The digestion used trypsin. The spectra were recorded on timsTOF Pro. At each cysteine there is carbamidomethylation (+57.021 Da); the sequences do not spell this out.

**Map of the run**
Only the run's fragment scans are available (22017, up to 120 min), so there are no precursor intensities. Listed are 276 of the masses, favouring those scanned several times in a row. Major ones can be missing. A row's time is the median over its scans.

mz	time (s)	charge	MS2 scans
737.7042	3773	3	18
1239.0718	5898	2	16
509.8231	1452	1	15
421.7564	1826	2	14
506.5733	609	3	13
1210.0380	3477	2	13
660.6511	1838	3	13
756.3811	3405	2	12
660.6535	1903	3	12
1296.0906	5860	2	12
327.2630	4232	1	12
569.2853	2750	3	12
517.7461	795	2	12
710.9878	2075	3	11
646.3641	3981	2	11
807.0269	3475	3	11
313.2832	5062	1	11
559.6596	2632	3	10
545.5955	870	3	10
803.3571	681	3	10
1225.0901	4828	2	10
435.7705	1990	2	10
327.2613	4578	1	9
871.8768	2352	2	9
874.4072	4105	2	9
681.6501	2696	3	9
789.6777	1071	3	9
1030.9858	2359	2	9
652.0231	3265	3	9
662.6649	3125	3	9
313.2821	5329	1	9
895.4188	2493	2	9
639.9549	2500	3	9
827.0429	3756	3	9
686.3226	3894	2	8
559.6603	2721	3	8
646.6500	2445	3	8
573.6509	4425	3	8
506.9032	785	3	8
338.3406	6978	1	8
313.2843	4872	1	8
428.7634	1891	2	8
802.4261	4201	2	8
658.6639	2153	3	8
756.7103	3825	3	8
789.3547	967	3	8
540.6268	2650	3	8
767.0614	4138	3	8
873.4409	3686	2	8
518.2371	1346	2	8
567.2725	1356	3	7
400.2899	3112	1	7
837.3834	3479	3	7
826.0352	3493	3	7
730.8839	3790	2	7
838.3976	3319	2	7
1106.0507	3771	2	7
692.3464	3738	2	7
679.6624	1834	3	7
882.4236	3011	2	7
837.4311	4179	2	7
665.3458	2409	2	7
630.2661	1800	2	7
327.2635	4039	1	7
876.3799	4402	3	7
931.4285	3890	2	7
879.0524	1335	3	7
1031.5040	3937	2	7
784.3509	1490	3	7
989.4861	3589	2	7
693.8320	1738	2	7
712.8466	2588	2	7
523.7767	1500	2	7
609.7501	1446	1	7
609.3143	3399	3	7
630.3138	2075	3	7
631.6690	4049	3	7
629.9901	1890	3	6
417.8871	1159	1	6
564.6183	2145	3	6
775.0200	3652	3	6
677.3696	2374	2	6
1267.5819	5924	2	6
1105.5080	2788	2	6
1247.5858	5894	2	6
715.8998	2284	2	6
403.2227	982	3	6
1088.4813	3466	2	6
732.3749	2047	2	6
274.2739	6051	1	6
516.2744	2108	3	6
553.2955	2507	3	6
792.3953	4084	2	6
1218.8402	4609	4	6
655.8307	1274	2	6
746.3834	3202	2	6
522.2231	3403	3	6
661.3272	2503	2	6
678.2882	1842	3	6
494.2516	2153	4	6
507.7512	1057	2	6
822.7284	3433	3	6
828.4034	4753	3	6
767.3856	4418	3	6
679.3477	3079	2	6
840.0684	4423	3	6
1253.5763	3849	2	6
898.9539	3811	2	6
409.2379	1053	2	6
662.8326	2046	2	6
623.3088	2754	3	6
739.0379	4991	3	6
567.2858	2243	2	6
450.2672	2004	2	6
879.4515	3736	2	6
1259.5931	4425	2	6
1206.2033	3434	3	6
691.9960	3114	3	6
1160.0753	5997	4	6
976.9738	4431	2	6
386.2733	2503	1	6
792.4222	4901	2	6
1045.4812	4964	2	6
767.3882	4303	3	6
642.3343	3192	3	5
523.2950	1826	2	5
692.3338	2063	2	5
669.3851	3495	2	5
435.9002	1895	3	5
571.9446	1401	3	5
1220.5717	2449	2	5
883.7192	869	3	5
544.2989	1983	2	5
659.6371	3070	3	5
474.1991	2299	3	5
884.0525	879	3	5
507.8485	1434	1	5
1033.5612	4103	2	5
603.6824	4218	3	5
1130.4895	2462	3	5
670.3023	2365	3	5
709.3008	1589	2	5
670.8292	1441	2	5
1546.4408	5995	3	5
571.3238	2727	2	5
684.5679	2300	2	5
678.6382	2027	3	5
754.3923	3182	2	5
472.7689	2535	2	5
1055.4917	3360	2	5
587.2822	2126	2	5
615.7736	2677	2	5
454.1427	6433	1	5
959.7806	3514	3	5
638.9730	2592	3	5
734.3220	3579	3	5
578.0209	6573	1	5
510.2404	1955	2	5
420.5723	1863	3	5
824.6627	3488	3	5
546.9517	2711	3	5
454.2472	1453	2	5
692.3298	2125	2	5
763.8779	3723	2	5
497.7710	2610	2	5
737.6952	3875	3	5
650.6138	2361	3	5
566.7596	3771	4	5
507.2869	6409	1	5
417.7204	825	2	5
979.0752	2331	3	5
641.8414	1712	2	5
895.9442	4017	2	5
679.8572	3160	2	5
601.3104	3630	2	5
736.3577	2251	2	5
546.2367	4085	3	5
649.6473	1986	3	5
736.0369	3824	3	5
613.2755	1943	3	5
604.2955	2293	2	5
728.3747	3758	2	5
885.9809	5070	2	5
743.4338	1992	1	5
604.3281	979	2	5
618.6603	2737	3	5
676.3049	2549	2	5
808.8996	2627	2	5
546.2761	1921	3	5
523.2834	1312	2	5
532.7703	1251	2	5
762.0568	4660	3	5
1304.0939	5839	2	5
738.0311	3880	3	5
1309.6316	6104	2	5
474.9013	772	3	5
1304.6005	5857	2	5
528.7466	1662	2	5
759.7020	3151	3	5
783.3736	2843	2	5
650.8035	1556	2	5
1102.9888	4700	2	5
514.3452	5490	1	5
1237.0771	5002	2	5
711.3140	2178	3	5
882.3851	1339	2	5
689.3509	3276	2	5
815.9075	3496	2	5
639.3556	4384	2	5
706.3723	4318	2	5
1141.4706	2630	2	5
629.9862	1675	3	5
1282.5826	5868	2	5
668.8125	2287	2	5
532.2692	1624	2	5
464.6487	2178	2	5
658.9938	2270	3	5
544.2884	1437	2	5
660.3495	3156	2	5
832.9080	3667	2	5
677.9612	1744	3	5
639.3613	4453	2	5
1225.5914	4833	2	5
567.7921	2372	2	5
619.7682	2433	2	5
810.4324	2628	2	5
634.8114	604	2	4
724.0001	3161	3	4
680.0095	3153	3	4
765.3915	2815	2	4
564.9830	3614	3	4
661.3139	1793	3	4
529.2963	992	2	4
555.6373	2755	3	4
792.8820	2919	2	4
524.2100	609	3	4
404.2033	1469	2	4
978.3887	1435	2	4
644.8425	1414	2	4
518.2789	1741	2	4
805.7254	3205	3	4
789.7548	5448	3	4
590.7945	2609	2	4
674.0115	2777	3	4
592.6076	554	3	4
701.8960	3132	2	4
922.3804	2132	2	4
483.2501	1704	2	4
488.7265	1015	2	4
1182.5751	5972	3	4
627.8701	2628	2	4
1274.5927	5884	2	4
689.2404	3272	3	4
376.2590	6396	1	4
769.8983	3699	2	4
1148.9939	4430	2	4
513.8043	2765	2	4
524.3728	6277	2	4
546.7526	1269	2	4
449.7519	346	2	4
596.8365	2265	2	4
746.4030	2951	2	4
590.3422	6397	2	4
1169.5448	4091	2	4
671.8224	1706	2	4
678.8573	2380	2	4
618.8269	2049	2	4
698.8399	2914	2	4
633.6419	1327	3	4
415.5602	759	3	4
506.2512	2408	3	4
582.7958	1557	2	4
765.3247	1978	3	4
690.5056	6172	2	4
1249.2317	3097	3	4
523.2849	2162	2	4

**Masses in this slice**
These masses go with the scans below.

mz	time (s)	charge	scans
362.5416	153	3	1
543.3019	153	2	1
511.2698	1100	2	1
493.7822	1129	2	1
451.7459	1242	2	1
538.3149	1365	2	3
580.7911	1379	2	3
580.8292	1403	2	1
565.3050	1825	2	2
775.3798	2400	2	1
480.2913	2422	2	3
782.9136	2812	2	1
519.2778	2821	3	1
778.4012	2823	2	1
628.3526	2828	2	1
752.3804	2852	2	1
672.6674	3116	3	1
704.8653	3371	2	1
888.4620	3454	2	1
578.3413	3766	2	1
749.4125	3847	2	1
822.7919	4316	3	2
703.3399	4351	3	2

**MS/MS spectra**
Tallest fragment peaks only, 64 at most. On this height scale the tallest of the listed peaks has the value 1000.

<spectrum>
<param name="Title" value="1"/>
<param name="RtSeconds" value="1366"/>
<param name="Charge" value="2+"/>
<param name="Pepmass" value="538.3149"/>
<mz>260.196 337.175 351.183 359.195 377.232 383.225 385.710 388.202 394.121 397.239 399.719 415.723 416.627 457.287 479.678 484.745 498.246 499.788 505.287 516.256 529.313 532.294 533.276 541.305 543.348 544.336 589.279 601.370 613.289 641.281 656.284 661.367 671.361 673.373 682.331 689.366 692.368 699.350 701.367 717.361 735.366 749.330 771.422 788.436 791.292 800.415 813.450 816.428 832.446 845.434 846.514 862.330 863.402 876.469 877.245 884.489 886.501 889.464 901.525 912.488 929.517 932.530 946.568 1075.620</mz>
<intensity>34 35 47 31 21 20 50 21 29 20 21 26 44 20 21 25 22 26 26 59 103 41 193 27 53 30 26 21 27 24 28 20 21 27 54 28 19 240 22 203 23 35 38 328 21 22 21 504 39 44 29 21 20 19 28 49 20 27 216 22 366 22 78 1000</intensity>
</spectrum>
Fragment annotation: 260.196 y2 +LK, 543.348 y5 +PSV, 533.276 b4, 717.361 b6 +PS, 816.428 b7 +V, 929.517 b8 +L, 901.525 y8-H2O, 388.202 b3-NH3, 516.256 b4-NH3, 699.350 b6-H2O, 399.719 b7-H2O++, 912.488 b8-NH3, 377.232 a3, 505.287 a4, 689.366 a6, 788.436 a7, 529.313 parent-H2O++, 1075.620 parent, 397.239 internal-PSVL
Possible sequences:
* RTFQPSVLK: fairly confident

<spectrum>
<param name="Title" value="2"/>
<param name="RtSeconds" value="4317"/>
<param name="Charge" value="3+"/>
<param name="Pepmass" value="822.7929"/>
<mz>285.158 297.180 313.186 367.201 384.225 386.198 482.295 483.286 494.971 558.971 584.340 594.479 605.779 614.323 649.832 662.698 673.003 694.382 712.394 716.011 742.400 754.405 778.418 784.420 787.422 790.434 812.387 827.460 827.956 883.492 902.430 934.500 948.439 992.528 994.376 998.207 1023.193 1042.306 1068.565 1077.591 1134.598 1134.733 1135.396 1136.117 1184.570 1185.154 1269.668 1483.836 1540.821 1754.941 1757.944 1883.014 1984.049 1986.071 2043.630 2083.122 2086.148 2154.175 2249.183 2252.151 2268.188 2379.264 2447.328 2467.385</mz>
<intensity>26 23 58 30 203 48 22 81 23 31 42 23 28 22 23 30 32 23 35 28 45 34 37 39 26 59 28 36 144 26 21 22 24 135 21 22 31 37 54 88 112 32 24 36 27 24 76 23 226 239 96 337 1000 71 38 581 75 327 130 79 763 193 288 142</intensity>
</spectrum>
Fragment annotation: 1269.668 y11, 1483.836 y13 +TI, 742.400 y13++, 1540.821 y14 +G, 827.460 y15++ +L, 1754.941 y16 +T, 1883.014 y17 +Q, 1984.049 y18 +T, 992.528 y18++, 2083.122 y19 +V, 2154.175 y20 +A, 1077.591 y20++, 2268.188 y21 +N, 1134.598 y21++, 313.186 b3 +VVN, 384.225 b4 +A, 483.286 b5 +V, 584.340 b6 +T, 712.394 b7 +Q, 1068.565 y20-H2O++, 367.201 b4-NH3, 694.382 b7-H2O, 386.198 internal-NAVT
Possible sequences:
* VVNAVTQTLGTISERPDINTPLK: fairly confident

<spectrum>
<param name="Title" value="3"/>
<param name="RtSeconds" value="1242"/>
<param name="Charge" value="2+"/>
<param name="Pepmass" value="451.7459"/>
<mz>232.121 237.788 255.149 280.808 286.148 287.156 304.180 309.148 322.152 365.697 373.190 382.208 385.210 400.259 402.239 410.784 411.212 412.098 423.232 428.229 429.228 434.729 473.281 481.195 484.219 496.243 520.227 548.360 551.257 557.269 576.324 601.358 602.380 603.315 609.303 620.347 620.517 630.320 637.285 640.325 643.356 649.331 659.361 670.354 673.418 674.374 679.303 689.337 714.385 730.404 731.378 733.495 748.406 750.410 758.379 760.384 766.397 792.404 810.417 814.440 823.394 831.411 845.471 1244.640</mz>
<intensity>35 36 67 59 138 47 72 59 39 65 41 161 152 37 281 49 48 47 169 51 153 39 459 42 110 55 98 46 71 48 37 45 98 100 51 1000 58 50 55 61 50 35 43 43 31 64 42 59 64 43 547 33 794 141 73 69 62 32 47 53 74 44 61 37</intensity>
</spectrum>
Fragment annotation: 402.239 y3 +VQR, 473.281 y4 +A, 620.347 y5 +F, 748.406 y6 +Q, 423.232 y7++ +P, 286.148 y2-NH3, 603.315 y5-NH3, 731.378 y6-NH3, 484.219 b5-NH3
Possible sequences:
* GPQFAVQR: confident

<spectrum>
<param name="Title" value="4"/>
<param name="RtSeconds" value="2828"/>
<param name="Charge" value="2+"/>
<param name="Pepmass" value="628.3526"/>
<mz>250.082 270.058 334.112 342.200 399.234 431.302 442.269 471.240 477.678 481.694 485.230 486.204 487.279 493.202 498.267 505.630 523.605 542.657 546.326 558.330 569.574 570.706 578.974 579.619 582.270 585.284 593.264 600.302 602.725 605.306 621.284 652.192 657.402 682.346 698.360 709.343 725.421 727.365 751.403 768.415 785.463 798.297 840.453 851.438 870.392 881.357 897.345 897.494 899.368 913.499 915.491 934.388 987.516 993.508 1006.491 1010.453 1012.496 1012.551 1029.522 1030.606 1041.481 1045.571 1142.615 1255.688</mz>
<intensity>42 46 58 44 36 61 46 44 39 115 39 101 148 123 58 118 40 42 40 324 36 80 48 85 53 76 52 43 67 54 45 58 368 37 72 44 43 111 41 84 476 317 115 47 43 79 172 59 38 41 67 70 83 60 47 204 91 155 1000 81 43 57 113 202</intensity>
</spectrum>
Fragment annotation: 558.330 y5, 657.402 y6 +V, 785.463 y7 +Q, 1029.522 y9 +DE, 1142.615 y10 +L, 342.200 b3 +ILD, 471.240 b4 +E, 698.360 b6 +QV, 840.453 b8 +AA, 399.234 y3-NH3, 897.494 y8-NH3, 1012.496 y9-NH3, 582.270 b5-NH3, 751.403 b7-H2O, 1255.688 parent
Possible sequences:
* ILDEQVAALQR: confident

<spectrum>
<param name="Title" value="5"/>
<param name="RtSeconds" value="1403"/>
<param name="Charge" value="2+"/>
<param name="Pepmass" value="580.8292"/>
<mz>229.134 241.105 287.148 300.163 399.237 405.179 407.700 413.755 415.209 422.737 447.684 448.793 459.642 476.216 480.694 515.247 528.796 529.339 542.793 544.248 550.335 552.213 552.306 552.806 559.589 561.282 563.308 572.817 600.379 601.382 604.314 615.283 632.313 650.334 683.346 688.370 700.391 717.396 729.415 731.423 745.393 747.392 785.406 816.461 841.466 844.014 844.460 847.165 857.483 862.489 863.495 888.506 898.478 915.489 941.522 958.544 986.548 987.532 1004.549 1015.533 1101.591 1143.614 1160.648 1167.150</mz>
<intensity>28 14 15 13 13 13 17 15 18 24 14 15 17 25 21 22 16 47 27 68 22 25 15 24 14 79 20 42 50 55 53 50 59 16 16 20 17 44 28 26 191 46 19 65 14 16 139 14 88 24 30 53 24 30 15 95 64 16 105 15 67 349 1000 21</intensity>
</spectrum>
Fragment annotation: 529.339 y5, 600.379 y6 +A, 729.415 y7 +E, 857.483 y8 +Q, 1004.549 y9 +F, 561.282 b4, 632.313 b5 +A, 745.393 b6 +I, 844.460 b7 +V, 422.737 b7++, 915.489 b8 +A, 986.548 b9 +A, 229.134 y2-NH3, 300.163 y3-NH3, 399.237 y4-NH3, 987.532 y9-NH3, 287.148 b2-NH3, 415.209 b3-NH3, 544.248 b4-NH3, 615.283 b5-NH3, 898.478 b8-NH3, 604.314 a5, 717.396 a6, 958.544 a9, 1160.648 parent
Possible sequences:
* RFQEAIVAAR: confident

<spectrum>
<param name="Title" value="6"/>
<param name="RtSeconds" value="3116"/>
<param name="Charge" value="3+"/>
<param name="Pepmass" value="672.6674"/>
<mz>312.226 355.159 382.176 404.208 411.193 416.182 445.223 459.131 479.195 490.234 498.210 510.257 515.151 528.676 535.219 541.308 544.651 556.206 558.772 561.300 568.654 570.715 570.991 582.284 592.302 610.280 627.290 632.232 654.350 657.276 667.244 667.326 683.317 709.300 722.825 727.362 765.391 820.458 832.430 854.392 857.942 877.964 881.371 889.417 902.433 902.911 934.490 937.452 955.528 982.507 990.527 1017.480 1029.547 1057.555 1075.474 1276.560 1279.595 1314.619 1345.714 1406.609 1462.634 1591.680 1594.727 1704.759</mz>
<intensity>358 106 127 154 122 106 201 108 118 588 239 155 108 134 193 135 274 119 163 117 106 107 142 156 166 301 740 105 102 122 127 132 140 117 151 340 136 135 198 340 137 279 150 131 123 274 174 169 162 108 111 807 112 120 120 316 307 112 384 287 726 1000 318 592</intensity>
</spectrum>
Fragment annotation: 490.234 y4, 627.290 y5 +H, 889.417 y7 +YV, 1017.480 y9 +GA, 558.772 y10++ +V, 1276.560 y11 +C, 1462.634 y13 +GE, 1591.680 y14 +E, 1704.759 y15 +L, 312.226 b3 +IVV, 722.825 y13-H2O++
Possible sequences:
* IVVLEGECVGAYVHSNNR: confident

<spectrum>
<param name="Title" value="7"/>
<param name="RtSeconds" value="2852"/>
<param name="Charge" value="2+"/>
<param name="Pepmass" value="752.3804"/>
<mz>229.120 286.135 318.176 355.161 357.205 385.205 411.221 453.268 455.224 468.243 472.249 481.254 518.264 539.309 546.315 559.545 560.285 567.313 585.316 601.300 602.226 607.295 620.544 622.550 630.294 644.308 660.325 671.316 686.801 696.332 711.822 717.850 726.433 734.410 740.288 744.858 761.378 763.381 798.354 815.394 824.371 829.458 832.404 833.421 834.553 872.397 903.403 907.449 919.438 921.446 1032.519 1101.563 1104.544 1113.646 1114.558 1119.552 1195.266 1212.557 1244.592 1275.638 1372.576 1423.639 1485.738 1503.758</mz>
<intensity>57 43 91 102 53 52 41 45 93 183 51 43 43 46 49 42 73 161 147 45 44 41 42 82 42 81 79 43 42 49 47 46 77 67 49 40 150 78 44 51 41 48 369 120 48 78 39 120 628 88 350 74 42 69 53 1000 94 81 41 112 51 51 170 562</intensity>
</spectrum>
Fragment annotation: 318.176 y3 +GNK, 660.325 y6 +DIN, 761.378 y7 +T, 832.404 y8 +A, 919.438 y9 +S, 1032.519 y10 +I, 1119.552 y11 +S, 560.285 y11++, 1275.638 y13 +GV, 229.120 b2 +LD, 286.135 b3 +G, 385.205 b4 +V, 585.316 b6 +SI, 815.394 y8-NH3, 1101.563 y11-H2O, 601.300 y12-NH3++, 567.313 b6-H2O, 1503.758 parent
Possible sequences:
* LDGVSISATDINGNK: confident

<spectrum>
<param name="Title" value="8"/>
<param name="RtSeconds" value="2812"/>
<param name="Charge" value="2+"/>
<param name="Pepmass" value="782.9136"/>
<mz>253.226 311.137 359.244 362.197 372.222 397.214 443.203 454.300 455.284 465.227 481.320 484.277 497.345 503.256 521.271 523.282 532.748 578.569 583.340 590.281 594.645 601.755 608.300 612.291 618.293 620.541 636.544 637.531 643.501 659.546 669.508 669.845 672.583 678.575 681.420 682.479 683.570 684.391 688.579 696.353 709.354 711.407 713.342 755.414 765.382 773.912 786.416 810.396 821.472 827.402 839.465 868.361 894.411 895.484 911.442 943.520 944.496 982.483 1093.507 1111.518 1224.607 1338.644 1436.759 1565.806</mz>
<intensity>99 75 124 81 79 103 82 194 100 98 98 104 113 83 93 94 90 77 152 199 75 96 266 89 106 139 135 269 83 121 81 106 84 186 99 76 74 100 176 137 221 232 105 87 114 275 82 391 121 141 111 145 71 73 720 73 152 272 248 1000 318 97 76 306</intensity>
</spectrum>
Fragment annotation: 521.271 y4, 608.300 y5 +S, 709.354 y6 +T, 810.396 y7 +T, 911.442 y8 +T, 982.483 y9 +A, 1111.518 y10 +E, 1224.607 y11 +L, 1436.759 y13 +VL, 454.300 b5, 583.340 b6 +E, 503.256 y4-H2O, 894.411 y8-NH3, 1093.507 y10-H2O, 773.912 parent-H2O++, 455.284 internal-VLLE
Possible sequences:
* GAVLLEATTTSPNYK: confident

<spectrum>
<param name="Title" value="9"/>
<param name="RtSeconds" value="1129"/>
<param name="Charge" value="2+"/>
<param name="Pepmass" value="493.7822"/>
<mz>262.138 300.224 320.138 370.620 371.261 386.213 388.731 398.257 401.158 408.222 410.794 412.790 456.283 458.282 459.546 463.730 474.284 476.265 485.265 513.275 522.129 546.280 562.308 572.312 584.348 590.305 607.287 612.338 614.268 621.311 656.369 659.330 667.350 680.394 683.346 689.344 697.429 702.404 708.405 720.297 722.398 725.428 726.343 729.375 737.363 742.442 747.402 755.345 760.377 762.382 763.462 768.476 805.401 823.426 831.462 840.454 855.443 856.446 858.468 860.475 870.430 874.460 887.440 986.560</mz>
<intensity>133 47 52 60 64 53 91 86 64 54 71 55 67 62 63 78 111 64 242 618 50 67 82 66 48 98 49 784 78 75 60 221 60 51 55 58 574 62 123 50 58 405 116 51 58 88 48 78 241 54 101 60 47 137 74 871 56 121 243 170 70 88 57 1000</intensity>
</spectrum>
Fragment annotation: 262.138 y2 +DK, 474.284 y4 +VL, 702.404 y6 +LD, 398.257 b3 +RQL, 513.275 b4 +D, 612.338 b5 +V, 725.428 b6 +L, 840.454 b7 +D, 456.283 y4-H2O, 708.405 b6-NH3, 823.426 b7-NH3, 584.348 a5, 697.429 a6, 485.265 parent-NH3++, 986.560 parent
Possible sequences:
* RQLDVLDK: confident

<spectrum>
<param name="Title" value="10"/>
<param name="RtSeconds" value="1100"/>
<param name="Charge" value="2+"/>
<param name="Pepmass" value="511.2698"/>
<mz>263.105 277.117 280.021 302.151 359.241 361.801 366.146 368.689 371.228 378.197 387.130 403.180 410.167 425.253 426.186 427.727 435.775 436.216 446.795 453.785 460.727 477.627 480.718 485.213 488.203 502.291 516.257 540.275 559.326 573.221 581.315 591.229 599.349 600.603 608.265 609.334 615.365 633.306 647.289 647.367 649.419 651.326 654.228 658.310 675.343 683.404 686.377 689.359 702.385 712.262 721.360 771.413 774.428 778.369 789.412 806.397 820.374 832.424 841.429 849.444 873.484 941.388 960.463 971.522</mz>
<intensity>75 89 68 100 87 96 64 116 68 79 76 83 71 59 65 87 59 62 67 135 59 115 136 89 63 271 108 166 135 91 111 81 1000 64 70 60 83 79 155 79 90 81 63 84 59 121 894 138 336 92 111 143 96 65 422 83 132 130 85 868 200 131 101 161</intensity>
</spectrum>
Fragment annotation: 502.291 y4, 599.349 y5 +P, 686.377 y6 +S, 849.444 y7 +Y, 371.228 y3-NH3, 832.424 y7-NH3
Possible sequences:
* ATYSPNQLK: confident

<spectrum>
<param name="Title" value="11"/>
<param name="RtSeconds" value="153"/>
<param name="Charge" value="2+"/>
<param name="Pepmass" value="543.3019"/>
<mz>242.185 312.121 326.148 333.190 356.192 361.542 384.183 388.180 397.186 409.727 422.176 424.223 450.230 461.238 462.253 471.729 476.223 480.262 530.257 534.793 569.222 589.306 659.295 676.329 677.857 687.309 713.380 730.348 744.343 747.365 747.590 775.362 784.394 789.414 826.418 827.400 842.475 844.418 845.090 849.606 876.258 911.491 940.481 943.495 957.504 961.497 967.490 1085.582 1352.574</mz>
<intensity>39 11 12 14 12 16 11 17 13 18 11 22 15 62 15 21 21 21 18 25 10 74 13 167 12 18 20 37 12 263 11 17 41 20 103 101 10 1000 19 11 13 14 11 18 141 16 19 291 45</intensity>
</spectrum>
Fragment annotation: 333.190 y3 +ASR, 461.238 y4 +Q, 589.306 y5 +Q, 676.329 y6 +S, 747.365 y7 +A, 844.418 y8 +P, 957.504 y9 +L, 242.185 b2 +KL, 911.491 b9, 659.295 y6-NH3, 730.348 y7-NH3, 826.418 y8-H2O, 827.400 y8-NH3, 940.481 y9-NH3, 534.793 parent-NH3++, 384.183 internal-PASQ
Possible sequences:
* KLPASQQASR: confident

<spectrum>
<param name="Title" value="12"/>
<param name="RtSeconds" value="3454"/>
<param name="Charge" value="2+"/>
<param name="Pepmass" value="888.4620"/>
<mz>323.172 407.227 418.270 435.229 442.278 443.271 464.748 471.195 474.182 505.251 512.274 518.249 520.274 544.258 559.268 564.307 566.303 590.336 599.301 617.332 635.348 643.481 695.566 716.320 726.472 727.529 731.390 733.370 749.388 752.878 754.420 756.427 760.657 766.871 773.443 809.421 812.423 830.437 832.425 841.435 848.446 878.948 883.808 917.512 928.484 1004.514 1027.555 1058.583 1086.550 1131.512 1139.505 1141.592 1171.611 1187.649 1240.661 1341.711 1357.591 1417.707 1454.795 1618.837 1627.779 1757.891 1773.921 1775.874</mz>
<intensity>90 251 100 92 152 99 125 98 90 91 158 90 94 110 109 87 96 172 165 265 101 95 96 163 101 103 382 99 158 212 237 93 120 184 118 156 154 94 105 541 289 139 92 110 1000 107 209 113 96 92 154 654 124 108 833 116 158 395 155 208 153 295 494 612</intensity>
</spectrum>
Fragment annotation: 442.278 y4, 754.420 y7 +PNT, 928.484 y9 +SS, 464.748 y9++, 1027.555 y10 +V, 1141.592 y11 +N, 1240.661 y12 +V, 1341.711 y13 +T, 1454.795 y14 +I, 809.421 y15++ +Y, 435.229 b4, 635.348 b6 +TV, 749.388 b7 +N, 848.446 b8 +V, 617.332 b6-H2O, 830.437 b8-H2O, 1004.514 b10-H2O, 407.227 a4
Possible sequences:
* ASYITVNVSSPNTPGLR: confident

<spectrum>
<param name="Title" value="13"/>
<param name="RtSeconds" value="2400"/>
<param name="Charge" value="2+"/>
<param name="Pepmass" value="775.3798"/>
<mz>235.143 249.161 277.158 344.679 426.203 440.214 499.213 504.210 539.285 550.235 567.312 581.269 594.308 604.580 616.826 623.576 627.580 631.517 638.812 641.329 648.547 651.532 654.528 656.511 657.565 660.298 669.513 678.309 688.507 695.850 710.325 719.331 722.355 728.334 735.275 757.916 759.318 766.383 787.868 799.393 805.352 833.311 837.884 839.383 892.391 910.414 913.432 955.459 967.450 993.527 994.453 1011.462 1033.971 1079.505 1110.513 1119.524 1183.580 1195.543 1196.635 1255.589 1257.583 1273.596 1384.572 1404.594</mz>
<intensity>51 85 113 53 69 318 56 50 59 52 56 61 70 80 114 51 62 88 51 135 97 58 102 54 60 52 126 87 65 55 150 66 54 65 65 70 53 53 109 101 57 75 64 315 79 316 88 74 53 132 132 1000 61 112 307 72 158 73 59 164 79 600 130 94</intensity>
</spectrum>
Fragment annotation: 839.383 y7, 910.414 y8 +A, 1011.462 y9 +T, 1110.513 y10 +V, 1273.596 y11 +Y, 277.158 b2 +IY, 440.214 b3 +Y, 539.285 b4 +V, 994.453 y9-NH3, 1255.589 y11-H2O, 710.325 y12-NH3++, 249.161 a2, 766.383 parent-H2O++
Possible sequences:
* IYYVTAENYNTAK: fairly confident

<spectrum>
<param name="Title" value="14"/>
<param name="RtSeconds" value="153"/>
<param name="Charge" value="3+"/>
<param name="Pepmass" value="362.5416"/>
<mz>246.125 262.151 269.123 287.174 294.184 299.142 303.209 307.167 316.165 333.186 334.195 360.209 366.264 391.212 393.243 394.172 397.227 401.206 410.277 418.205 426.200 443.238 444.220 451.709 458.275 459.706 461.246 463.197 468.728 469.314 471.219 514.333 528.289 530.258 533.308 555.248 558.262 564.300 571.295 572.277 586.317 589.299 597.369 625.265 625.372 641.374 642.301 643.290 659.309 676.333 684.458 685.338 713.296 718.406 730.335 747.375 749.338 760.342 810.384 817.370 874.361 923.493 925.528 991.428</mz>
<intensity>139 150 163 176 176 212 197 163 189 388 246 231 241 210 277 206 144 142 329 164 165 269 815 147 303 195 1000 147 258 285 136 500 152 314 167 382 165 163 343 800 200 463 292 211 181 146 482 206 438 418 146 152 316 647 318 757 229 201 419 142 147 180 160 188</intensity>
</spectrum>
The same neutral mass as scan 11, in a different charge state and at about the same time. The peaks in common include scan 11's y3, y4, y5, y6 and y7.
Fragment annotation: 262.151 y2 +SR, 333.186 y3 +A, 461.246 y4 +Q, 589.299 y5 +Q, 676.333 y6 +S, 747.375 y7 +A, 410.277 b4, 625.372 b6 +SQ, 316.165 y3-NH3, 443.238 y4-H2O, 444.220 y4-NH3, 571.295 y5-H2O, 572.277 y5-NH3, 659.309 y6-NH3, 730.335 y7-NH3, 393.243 b4-NH3, 597.369 a6
Possible sequences:
* KLPASQQASR: confident

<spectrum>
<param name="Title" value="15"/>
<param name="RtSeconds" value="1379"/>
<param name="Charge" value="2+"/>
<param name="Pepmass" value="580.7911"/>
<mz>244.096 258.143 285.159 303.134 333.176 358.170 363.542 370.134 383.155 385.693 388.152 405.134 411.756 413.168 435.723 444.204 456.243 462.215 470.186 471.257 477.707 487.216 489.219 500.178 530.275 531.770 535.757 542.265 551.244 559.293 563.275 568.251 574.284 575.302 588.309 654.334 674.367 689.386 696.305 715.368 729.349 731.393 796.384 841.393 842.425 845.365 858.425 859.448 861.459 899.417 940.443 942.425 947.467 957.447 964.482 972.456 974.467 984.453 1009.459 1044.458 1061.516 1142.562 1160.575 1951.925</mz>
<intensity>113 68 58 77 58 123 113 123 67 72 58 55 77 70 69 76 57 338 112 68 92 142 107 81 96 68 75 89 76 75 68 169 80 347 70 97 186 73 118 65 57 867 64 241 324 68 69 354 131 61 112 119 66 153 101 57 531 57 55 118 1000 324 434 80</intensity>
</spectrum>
Fragment annotation: 333.176 y3 +DAK, 462.215 y4 +E, 575.302 y5 +I, 674.367 y6 +V, 731.393 y7 +G, 859.448 y8 +Q, 974.467 y9 +D, 1061.516 y10 +S, 487.216 b5, 444.204 y4-H2O, 842.425 y8-NH3, 957.447 y9-NH3, 413.168 b4-NH3, 470.186 b5-NH3, 1160.575 parent
Possible sequences:
* VSDQGVIEDAK: confident

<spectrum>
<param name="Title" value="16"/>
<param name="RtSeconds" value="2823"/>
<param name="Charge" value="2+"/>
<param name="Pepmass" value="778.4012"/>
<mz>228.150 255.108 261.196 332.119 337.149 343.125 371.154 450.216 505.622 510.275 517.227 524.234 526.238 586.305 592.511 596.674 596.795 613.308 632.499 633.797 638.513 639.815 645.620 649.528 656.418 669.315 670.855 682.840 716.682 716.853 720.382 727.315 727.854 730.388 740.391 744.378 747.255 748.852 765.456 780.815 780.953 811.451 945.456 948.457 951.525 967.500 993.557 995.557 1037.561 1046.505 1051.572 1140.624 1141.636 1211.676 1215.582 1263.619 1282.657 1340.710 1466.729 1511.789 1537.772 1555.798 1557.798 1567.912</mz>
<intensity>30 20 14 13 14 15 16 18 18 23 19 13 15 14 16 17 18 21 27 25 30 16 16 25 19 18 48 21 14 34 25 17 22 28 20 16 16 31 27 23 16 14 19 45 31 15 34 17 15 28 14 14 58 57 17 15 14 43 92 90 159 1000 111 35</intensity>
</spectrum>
Fragment annotation: 765.456 y6, 993.557 y8 +ID, 1140.624 y9 +F, 1211.676 y10 +A, 1340.710 y11 +E, 670.855 y11++, 1046.505 b9, 1555.798 parent
Possible sequences:
* TNEAFIDRVYTVK: fairly confident

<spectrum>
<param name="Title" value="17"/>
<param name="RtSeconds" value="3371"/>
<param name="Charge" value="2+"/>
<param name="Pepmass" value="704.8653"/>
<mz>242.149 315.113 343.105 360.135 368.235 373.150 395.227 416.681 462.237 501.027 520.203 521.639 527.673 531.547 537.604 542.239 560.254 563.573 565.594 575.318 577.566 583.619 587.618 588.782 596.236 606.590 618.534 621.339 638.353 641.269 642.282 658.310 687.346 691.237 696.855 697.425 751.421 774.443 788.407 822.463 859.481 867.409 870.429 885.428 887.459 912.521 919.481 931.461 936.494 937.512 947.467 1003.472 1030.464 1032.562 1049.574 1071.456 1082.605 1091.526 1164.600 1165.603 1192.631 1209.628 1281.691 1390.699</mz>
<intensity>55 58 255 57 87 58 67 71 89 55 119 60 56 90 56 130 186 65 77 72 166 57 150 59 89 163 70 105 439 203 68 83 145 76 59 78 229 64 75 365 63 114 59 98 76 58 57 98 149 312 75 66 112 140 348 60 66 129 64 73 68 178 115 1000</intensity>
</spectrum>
Fragment annotation: 638.353 y5, 751.421 y6 +I, 822.463 y7 +A, 1209.628 y10 +CLN, 360.135 b3 +QAC, 658.310 b6 +LNA, 885.428 b8 +IN, 919.481 y8-NH3, 1032.562 y9-NH3, 343.105 b3-NH3, 641.269 b6-NH3, 867.409 b8-H2O, 1030.464 b9-H2O, 462.237 internal-AINY
Possible sequences:
* QACLNAINYLTK: confident

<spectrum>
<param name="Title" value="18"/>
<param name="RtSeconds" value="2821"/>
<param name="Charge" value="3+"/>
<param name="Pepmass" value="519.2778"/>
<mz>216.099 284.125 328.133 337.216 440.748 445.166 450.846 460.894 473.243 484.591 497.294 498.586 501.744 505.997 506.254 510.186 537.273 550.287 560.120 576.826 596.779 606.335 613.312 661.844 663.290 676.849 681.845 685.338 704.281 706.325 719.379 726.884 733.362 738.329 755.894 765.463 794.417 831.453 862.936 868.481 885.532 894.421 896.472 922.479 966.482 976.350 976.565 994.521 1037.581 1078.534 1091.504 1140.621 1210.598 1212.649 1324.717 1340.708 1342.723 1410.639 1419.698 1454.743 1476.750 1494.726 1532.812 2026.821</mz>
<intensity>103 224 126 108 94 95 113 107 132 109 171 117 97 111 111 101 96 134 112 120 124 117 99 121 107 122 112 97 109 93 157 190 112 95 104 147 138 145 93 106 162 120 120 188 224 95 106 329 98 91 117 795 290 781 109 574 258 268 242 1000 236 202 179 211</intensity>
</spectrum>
The same neutral mass as scan 16, at another charge and at about the same time. Shared peaks include scan 16's y6, y9 and y11.
Fragment annotation: 765.463 y6, 440.748 y7++ +D, 497.294 y8++ +I, 1140.621 y9 +F, 606.335 y10++ +A, 1340.708 y11 +E, 1454.743 y12 +N, 216.099 b2 +TN, 976.565 y8-NH3, 719.379 y12-NH3++, 596.779 b10-NH3++
Possible sequences:
* TNEAFIDRVYTVK: confident

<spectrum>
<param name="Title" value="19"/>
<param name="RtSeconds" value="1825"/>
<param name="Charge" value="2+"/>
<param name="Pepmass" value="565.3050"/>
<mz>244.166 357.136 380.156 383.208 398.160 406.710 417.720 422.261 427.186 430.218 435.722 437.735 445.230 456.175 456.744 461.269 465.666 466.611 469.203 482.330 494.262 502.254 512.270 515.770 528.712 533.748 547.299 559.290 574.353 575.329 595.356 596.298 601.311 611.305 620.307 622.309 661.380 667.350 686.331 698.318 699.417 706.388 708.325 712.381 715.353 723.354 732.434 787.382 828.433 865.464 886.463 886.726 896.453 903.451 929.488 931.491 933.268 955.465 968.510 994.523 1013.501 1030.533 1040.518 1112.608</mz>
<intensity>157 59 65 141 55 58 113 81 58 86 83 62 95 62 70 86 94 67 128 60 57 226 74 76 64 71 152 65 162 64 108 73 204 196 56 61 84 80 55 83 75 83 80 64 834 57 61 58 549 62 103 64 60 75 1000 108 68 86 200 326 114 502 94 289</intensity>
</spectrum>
Fragment annotation: 244.166 y2 +PK, 502.254 y4 +EE, 601.311 y5 +V, 715.353 y6 +N, 828.433 y7 +L, 929.488 y8 +T, 1030.533 y9 +T, 515.770 y9++, 886.463 b8, 698.318 y6-NH3, 456.744 y8-NH3++, 1013.501 y9-NH3, 512.270 b5-NH3
Possible sequences:
* VTTLNVEEPK: confident

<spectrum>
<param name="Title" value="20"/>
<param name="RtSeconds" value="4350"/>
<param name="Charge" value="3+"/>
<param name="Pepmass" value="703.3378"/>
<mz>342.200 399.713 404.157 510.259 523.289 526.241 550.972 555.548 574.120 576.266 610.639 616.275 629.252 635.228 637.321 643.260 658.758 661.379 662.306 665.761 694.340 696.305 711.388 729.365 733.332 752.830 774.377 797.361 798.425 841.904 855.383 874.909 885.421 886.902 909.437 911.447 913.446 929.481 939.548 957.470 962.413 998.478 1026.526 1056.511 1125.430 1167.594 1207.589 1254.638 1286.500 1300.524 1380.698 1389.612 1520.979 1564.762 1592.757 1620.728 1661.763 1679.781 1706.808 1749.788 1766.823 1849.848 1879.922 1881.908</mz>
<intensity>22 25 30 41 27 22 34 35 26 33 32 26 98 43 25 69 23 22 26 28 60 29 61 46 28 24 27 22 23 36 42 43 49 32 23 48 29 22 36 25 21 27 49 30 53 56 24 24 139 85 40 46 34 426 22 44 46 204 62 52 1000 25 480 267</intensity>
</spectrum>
Fragment annotation: 523.289 y4, 637.321 y5 +N, 694.340 y6 +G, 576.266 y10++, 1564.762 y13 +WRA, 1679.781 y14 +D, 1766.823 y15 +S, 1879.922 y16 +I, 342.200 b3 +DLI, 957.470 b8, 1167.594 b10 +PL, 1254.638 b11 +S, 874.909 b15++, 774.377 y13-NH3++, 1661.763 y14-H2O, 1749.788 y15-NH3, 526.241 b5-H2O, 929.481 a8
Possible sequences:
* DLISDWRAPLSCGNYNVK: confident

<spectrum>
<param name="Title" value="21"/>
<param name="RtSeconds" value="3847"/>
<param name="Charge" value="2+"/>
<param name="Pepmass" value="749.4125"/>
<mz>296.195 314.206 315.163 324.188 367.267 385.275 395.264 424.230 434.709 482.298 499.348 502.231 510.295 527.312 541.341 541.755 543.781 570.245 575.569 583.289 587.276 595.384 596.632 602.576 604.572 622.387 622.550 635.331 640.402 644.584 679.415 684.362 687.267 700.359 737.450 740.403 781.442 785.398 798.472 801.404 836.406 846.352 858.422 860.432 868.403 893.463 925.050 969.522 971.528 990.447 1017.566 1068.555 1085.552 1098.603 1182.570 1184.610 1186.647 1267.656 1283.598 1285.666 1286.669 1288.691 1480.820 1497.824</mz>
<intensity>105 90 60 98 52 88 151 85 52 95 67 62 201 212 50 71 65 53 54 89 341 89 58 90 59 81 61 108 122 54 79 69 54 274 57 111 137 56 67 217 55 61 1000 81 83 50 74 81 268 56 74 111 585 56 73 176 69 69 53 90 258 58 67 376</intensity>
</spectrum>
Fragment annotation: 587.276 y5, 700.359 y6 +L, 801.404 y7 +T, 858.422 y8 +G, 971.528 y9 +I, 1085.552 y10 +N, 1184.610 y11 +V, 1285.666 y12 +T, 314.206 b3 +VLT, 527.312 b5 +VN, 640.402 b6 +I, 798.472 b8 +GT, 570.245 y5-NH3, 1267.656 y12-H2O, 296.195 b3-H2O, 395.264 b4-H2O, 510.295 b5-NH3, 622.387 b6-H2O, 679.415 b7-H2O, 781.442 b8-NH3, 740.403 parent-H2O++, 1497.824 parent, 315.163 internal-TVN
Possible sequences:
* VLTVNIGTLPDEAR: confident

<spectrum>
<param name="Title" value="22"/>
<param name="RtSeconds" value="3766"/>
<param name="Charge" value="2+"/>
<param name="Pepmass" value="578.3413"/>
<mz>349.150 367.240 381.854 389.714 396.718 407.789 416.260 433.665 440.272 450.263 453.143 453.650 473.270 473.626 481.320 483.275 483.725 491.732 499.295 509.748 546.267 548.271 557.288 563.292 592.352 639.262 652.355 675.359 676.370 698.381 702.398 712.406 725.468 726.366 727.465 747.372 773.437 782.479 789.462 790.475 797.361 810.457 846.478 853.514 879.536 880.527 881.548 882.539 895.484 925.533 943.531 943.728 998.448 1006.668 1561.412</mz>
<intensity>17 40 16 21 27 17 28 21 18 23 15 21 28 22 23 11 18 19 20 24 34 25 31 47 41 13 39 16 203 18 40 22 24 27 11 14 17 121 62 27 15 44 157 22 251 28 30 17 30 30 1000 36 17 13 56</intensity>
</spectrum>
Fragment annotation: 416.260 y4, 563.292 y5 +M(ox), 676.370 y6 +L, 789.462 y7 +L, 846.478 y8 +G, 943.531 y9 +P, 367.240 b4, 499.295 y5-CH4SO, 546.267 y5-NH3, 782.479 y8-CH4SO, 879.536 y9-CH4SO
Possible sequences:
* IVPGLLM(ox)GALR: confident

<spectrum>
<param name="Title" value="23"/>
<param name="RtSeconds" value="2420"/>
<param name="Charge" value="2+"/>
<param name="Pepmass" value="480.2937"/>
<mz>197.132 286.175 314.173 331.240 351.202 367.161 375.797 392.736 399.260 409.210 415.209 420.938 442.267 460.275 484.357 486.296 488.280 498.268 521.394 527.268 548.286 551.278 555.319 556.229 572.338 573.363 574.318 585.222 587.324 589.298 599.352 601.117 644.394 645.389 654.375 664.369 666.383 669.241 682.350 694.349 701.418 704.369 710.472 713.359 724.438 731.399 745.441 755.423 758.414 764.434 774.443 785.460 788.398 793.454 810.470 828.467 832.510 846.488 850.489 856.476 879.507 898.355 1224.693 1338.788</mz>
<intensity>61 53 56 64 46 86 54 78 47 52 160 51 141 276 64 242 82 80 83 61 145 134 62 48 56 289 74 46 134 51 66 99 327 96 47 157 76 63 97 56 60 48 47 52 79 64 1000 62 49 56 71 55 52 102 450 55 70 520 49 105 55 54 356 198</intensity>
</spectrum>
Fragment annotation: 460.275 y4, 573.363 y5 +I, 644.394 y6 +A, 745.441 y7 +T, 846.488 y8 +T, 442.267 y4-H2O, 286.175 internal-TAI
Possible sequences:
* LTTAIEALK: confident

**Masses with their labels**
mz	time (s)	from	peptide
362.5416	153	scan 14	KLPASQQASR
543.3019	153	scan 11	KLPASQQASR
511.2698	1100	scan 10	ATYSPNQLK
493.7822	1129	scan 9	RQLDVLDK
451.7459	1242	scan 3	GPQFAVQR
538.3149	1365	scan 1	RTFQPSVLK
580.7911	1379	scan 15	VSDQGVIEDAK
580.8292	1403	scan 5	RFQEAIVAAR
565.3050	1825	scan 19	VTTLNVEEPK
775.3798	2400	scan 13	IYYVTAENYNTAK
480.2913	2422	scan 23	LTTAIEALK
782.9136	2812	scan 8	GAVLLEATTTSPNYK
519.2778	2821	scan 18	TNEAFIDRVYTVK
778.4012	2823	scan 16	TNEAFIDRVYTVK
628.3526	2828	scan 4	ILDEQVAALQR
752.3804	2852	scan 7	LDGVSISATDINGNK
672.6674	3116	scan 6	IVVLEGECVGAYVHSNNR
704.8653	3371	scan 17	QACLNAINYLTK
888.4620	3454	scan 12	ASYITVNVSSPNTPGLR
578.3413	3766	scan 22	IVPGLLM(ox)GALR
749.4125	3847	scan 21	VLTVNIGTLPDEAR
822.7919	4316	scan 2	VVNAVTQTLGTISERPDINTPLK
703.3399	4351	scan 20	DLISDWRAPLSCGNYNVK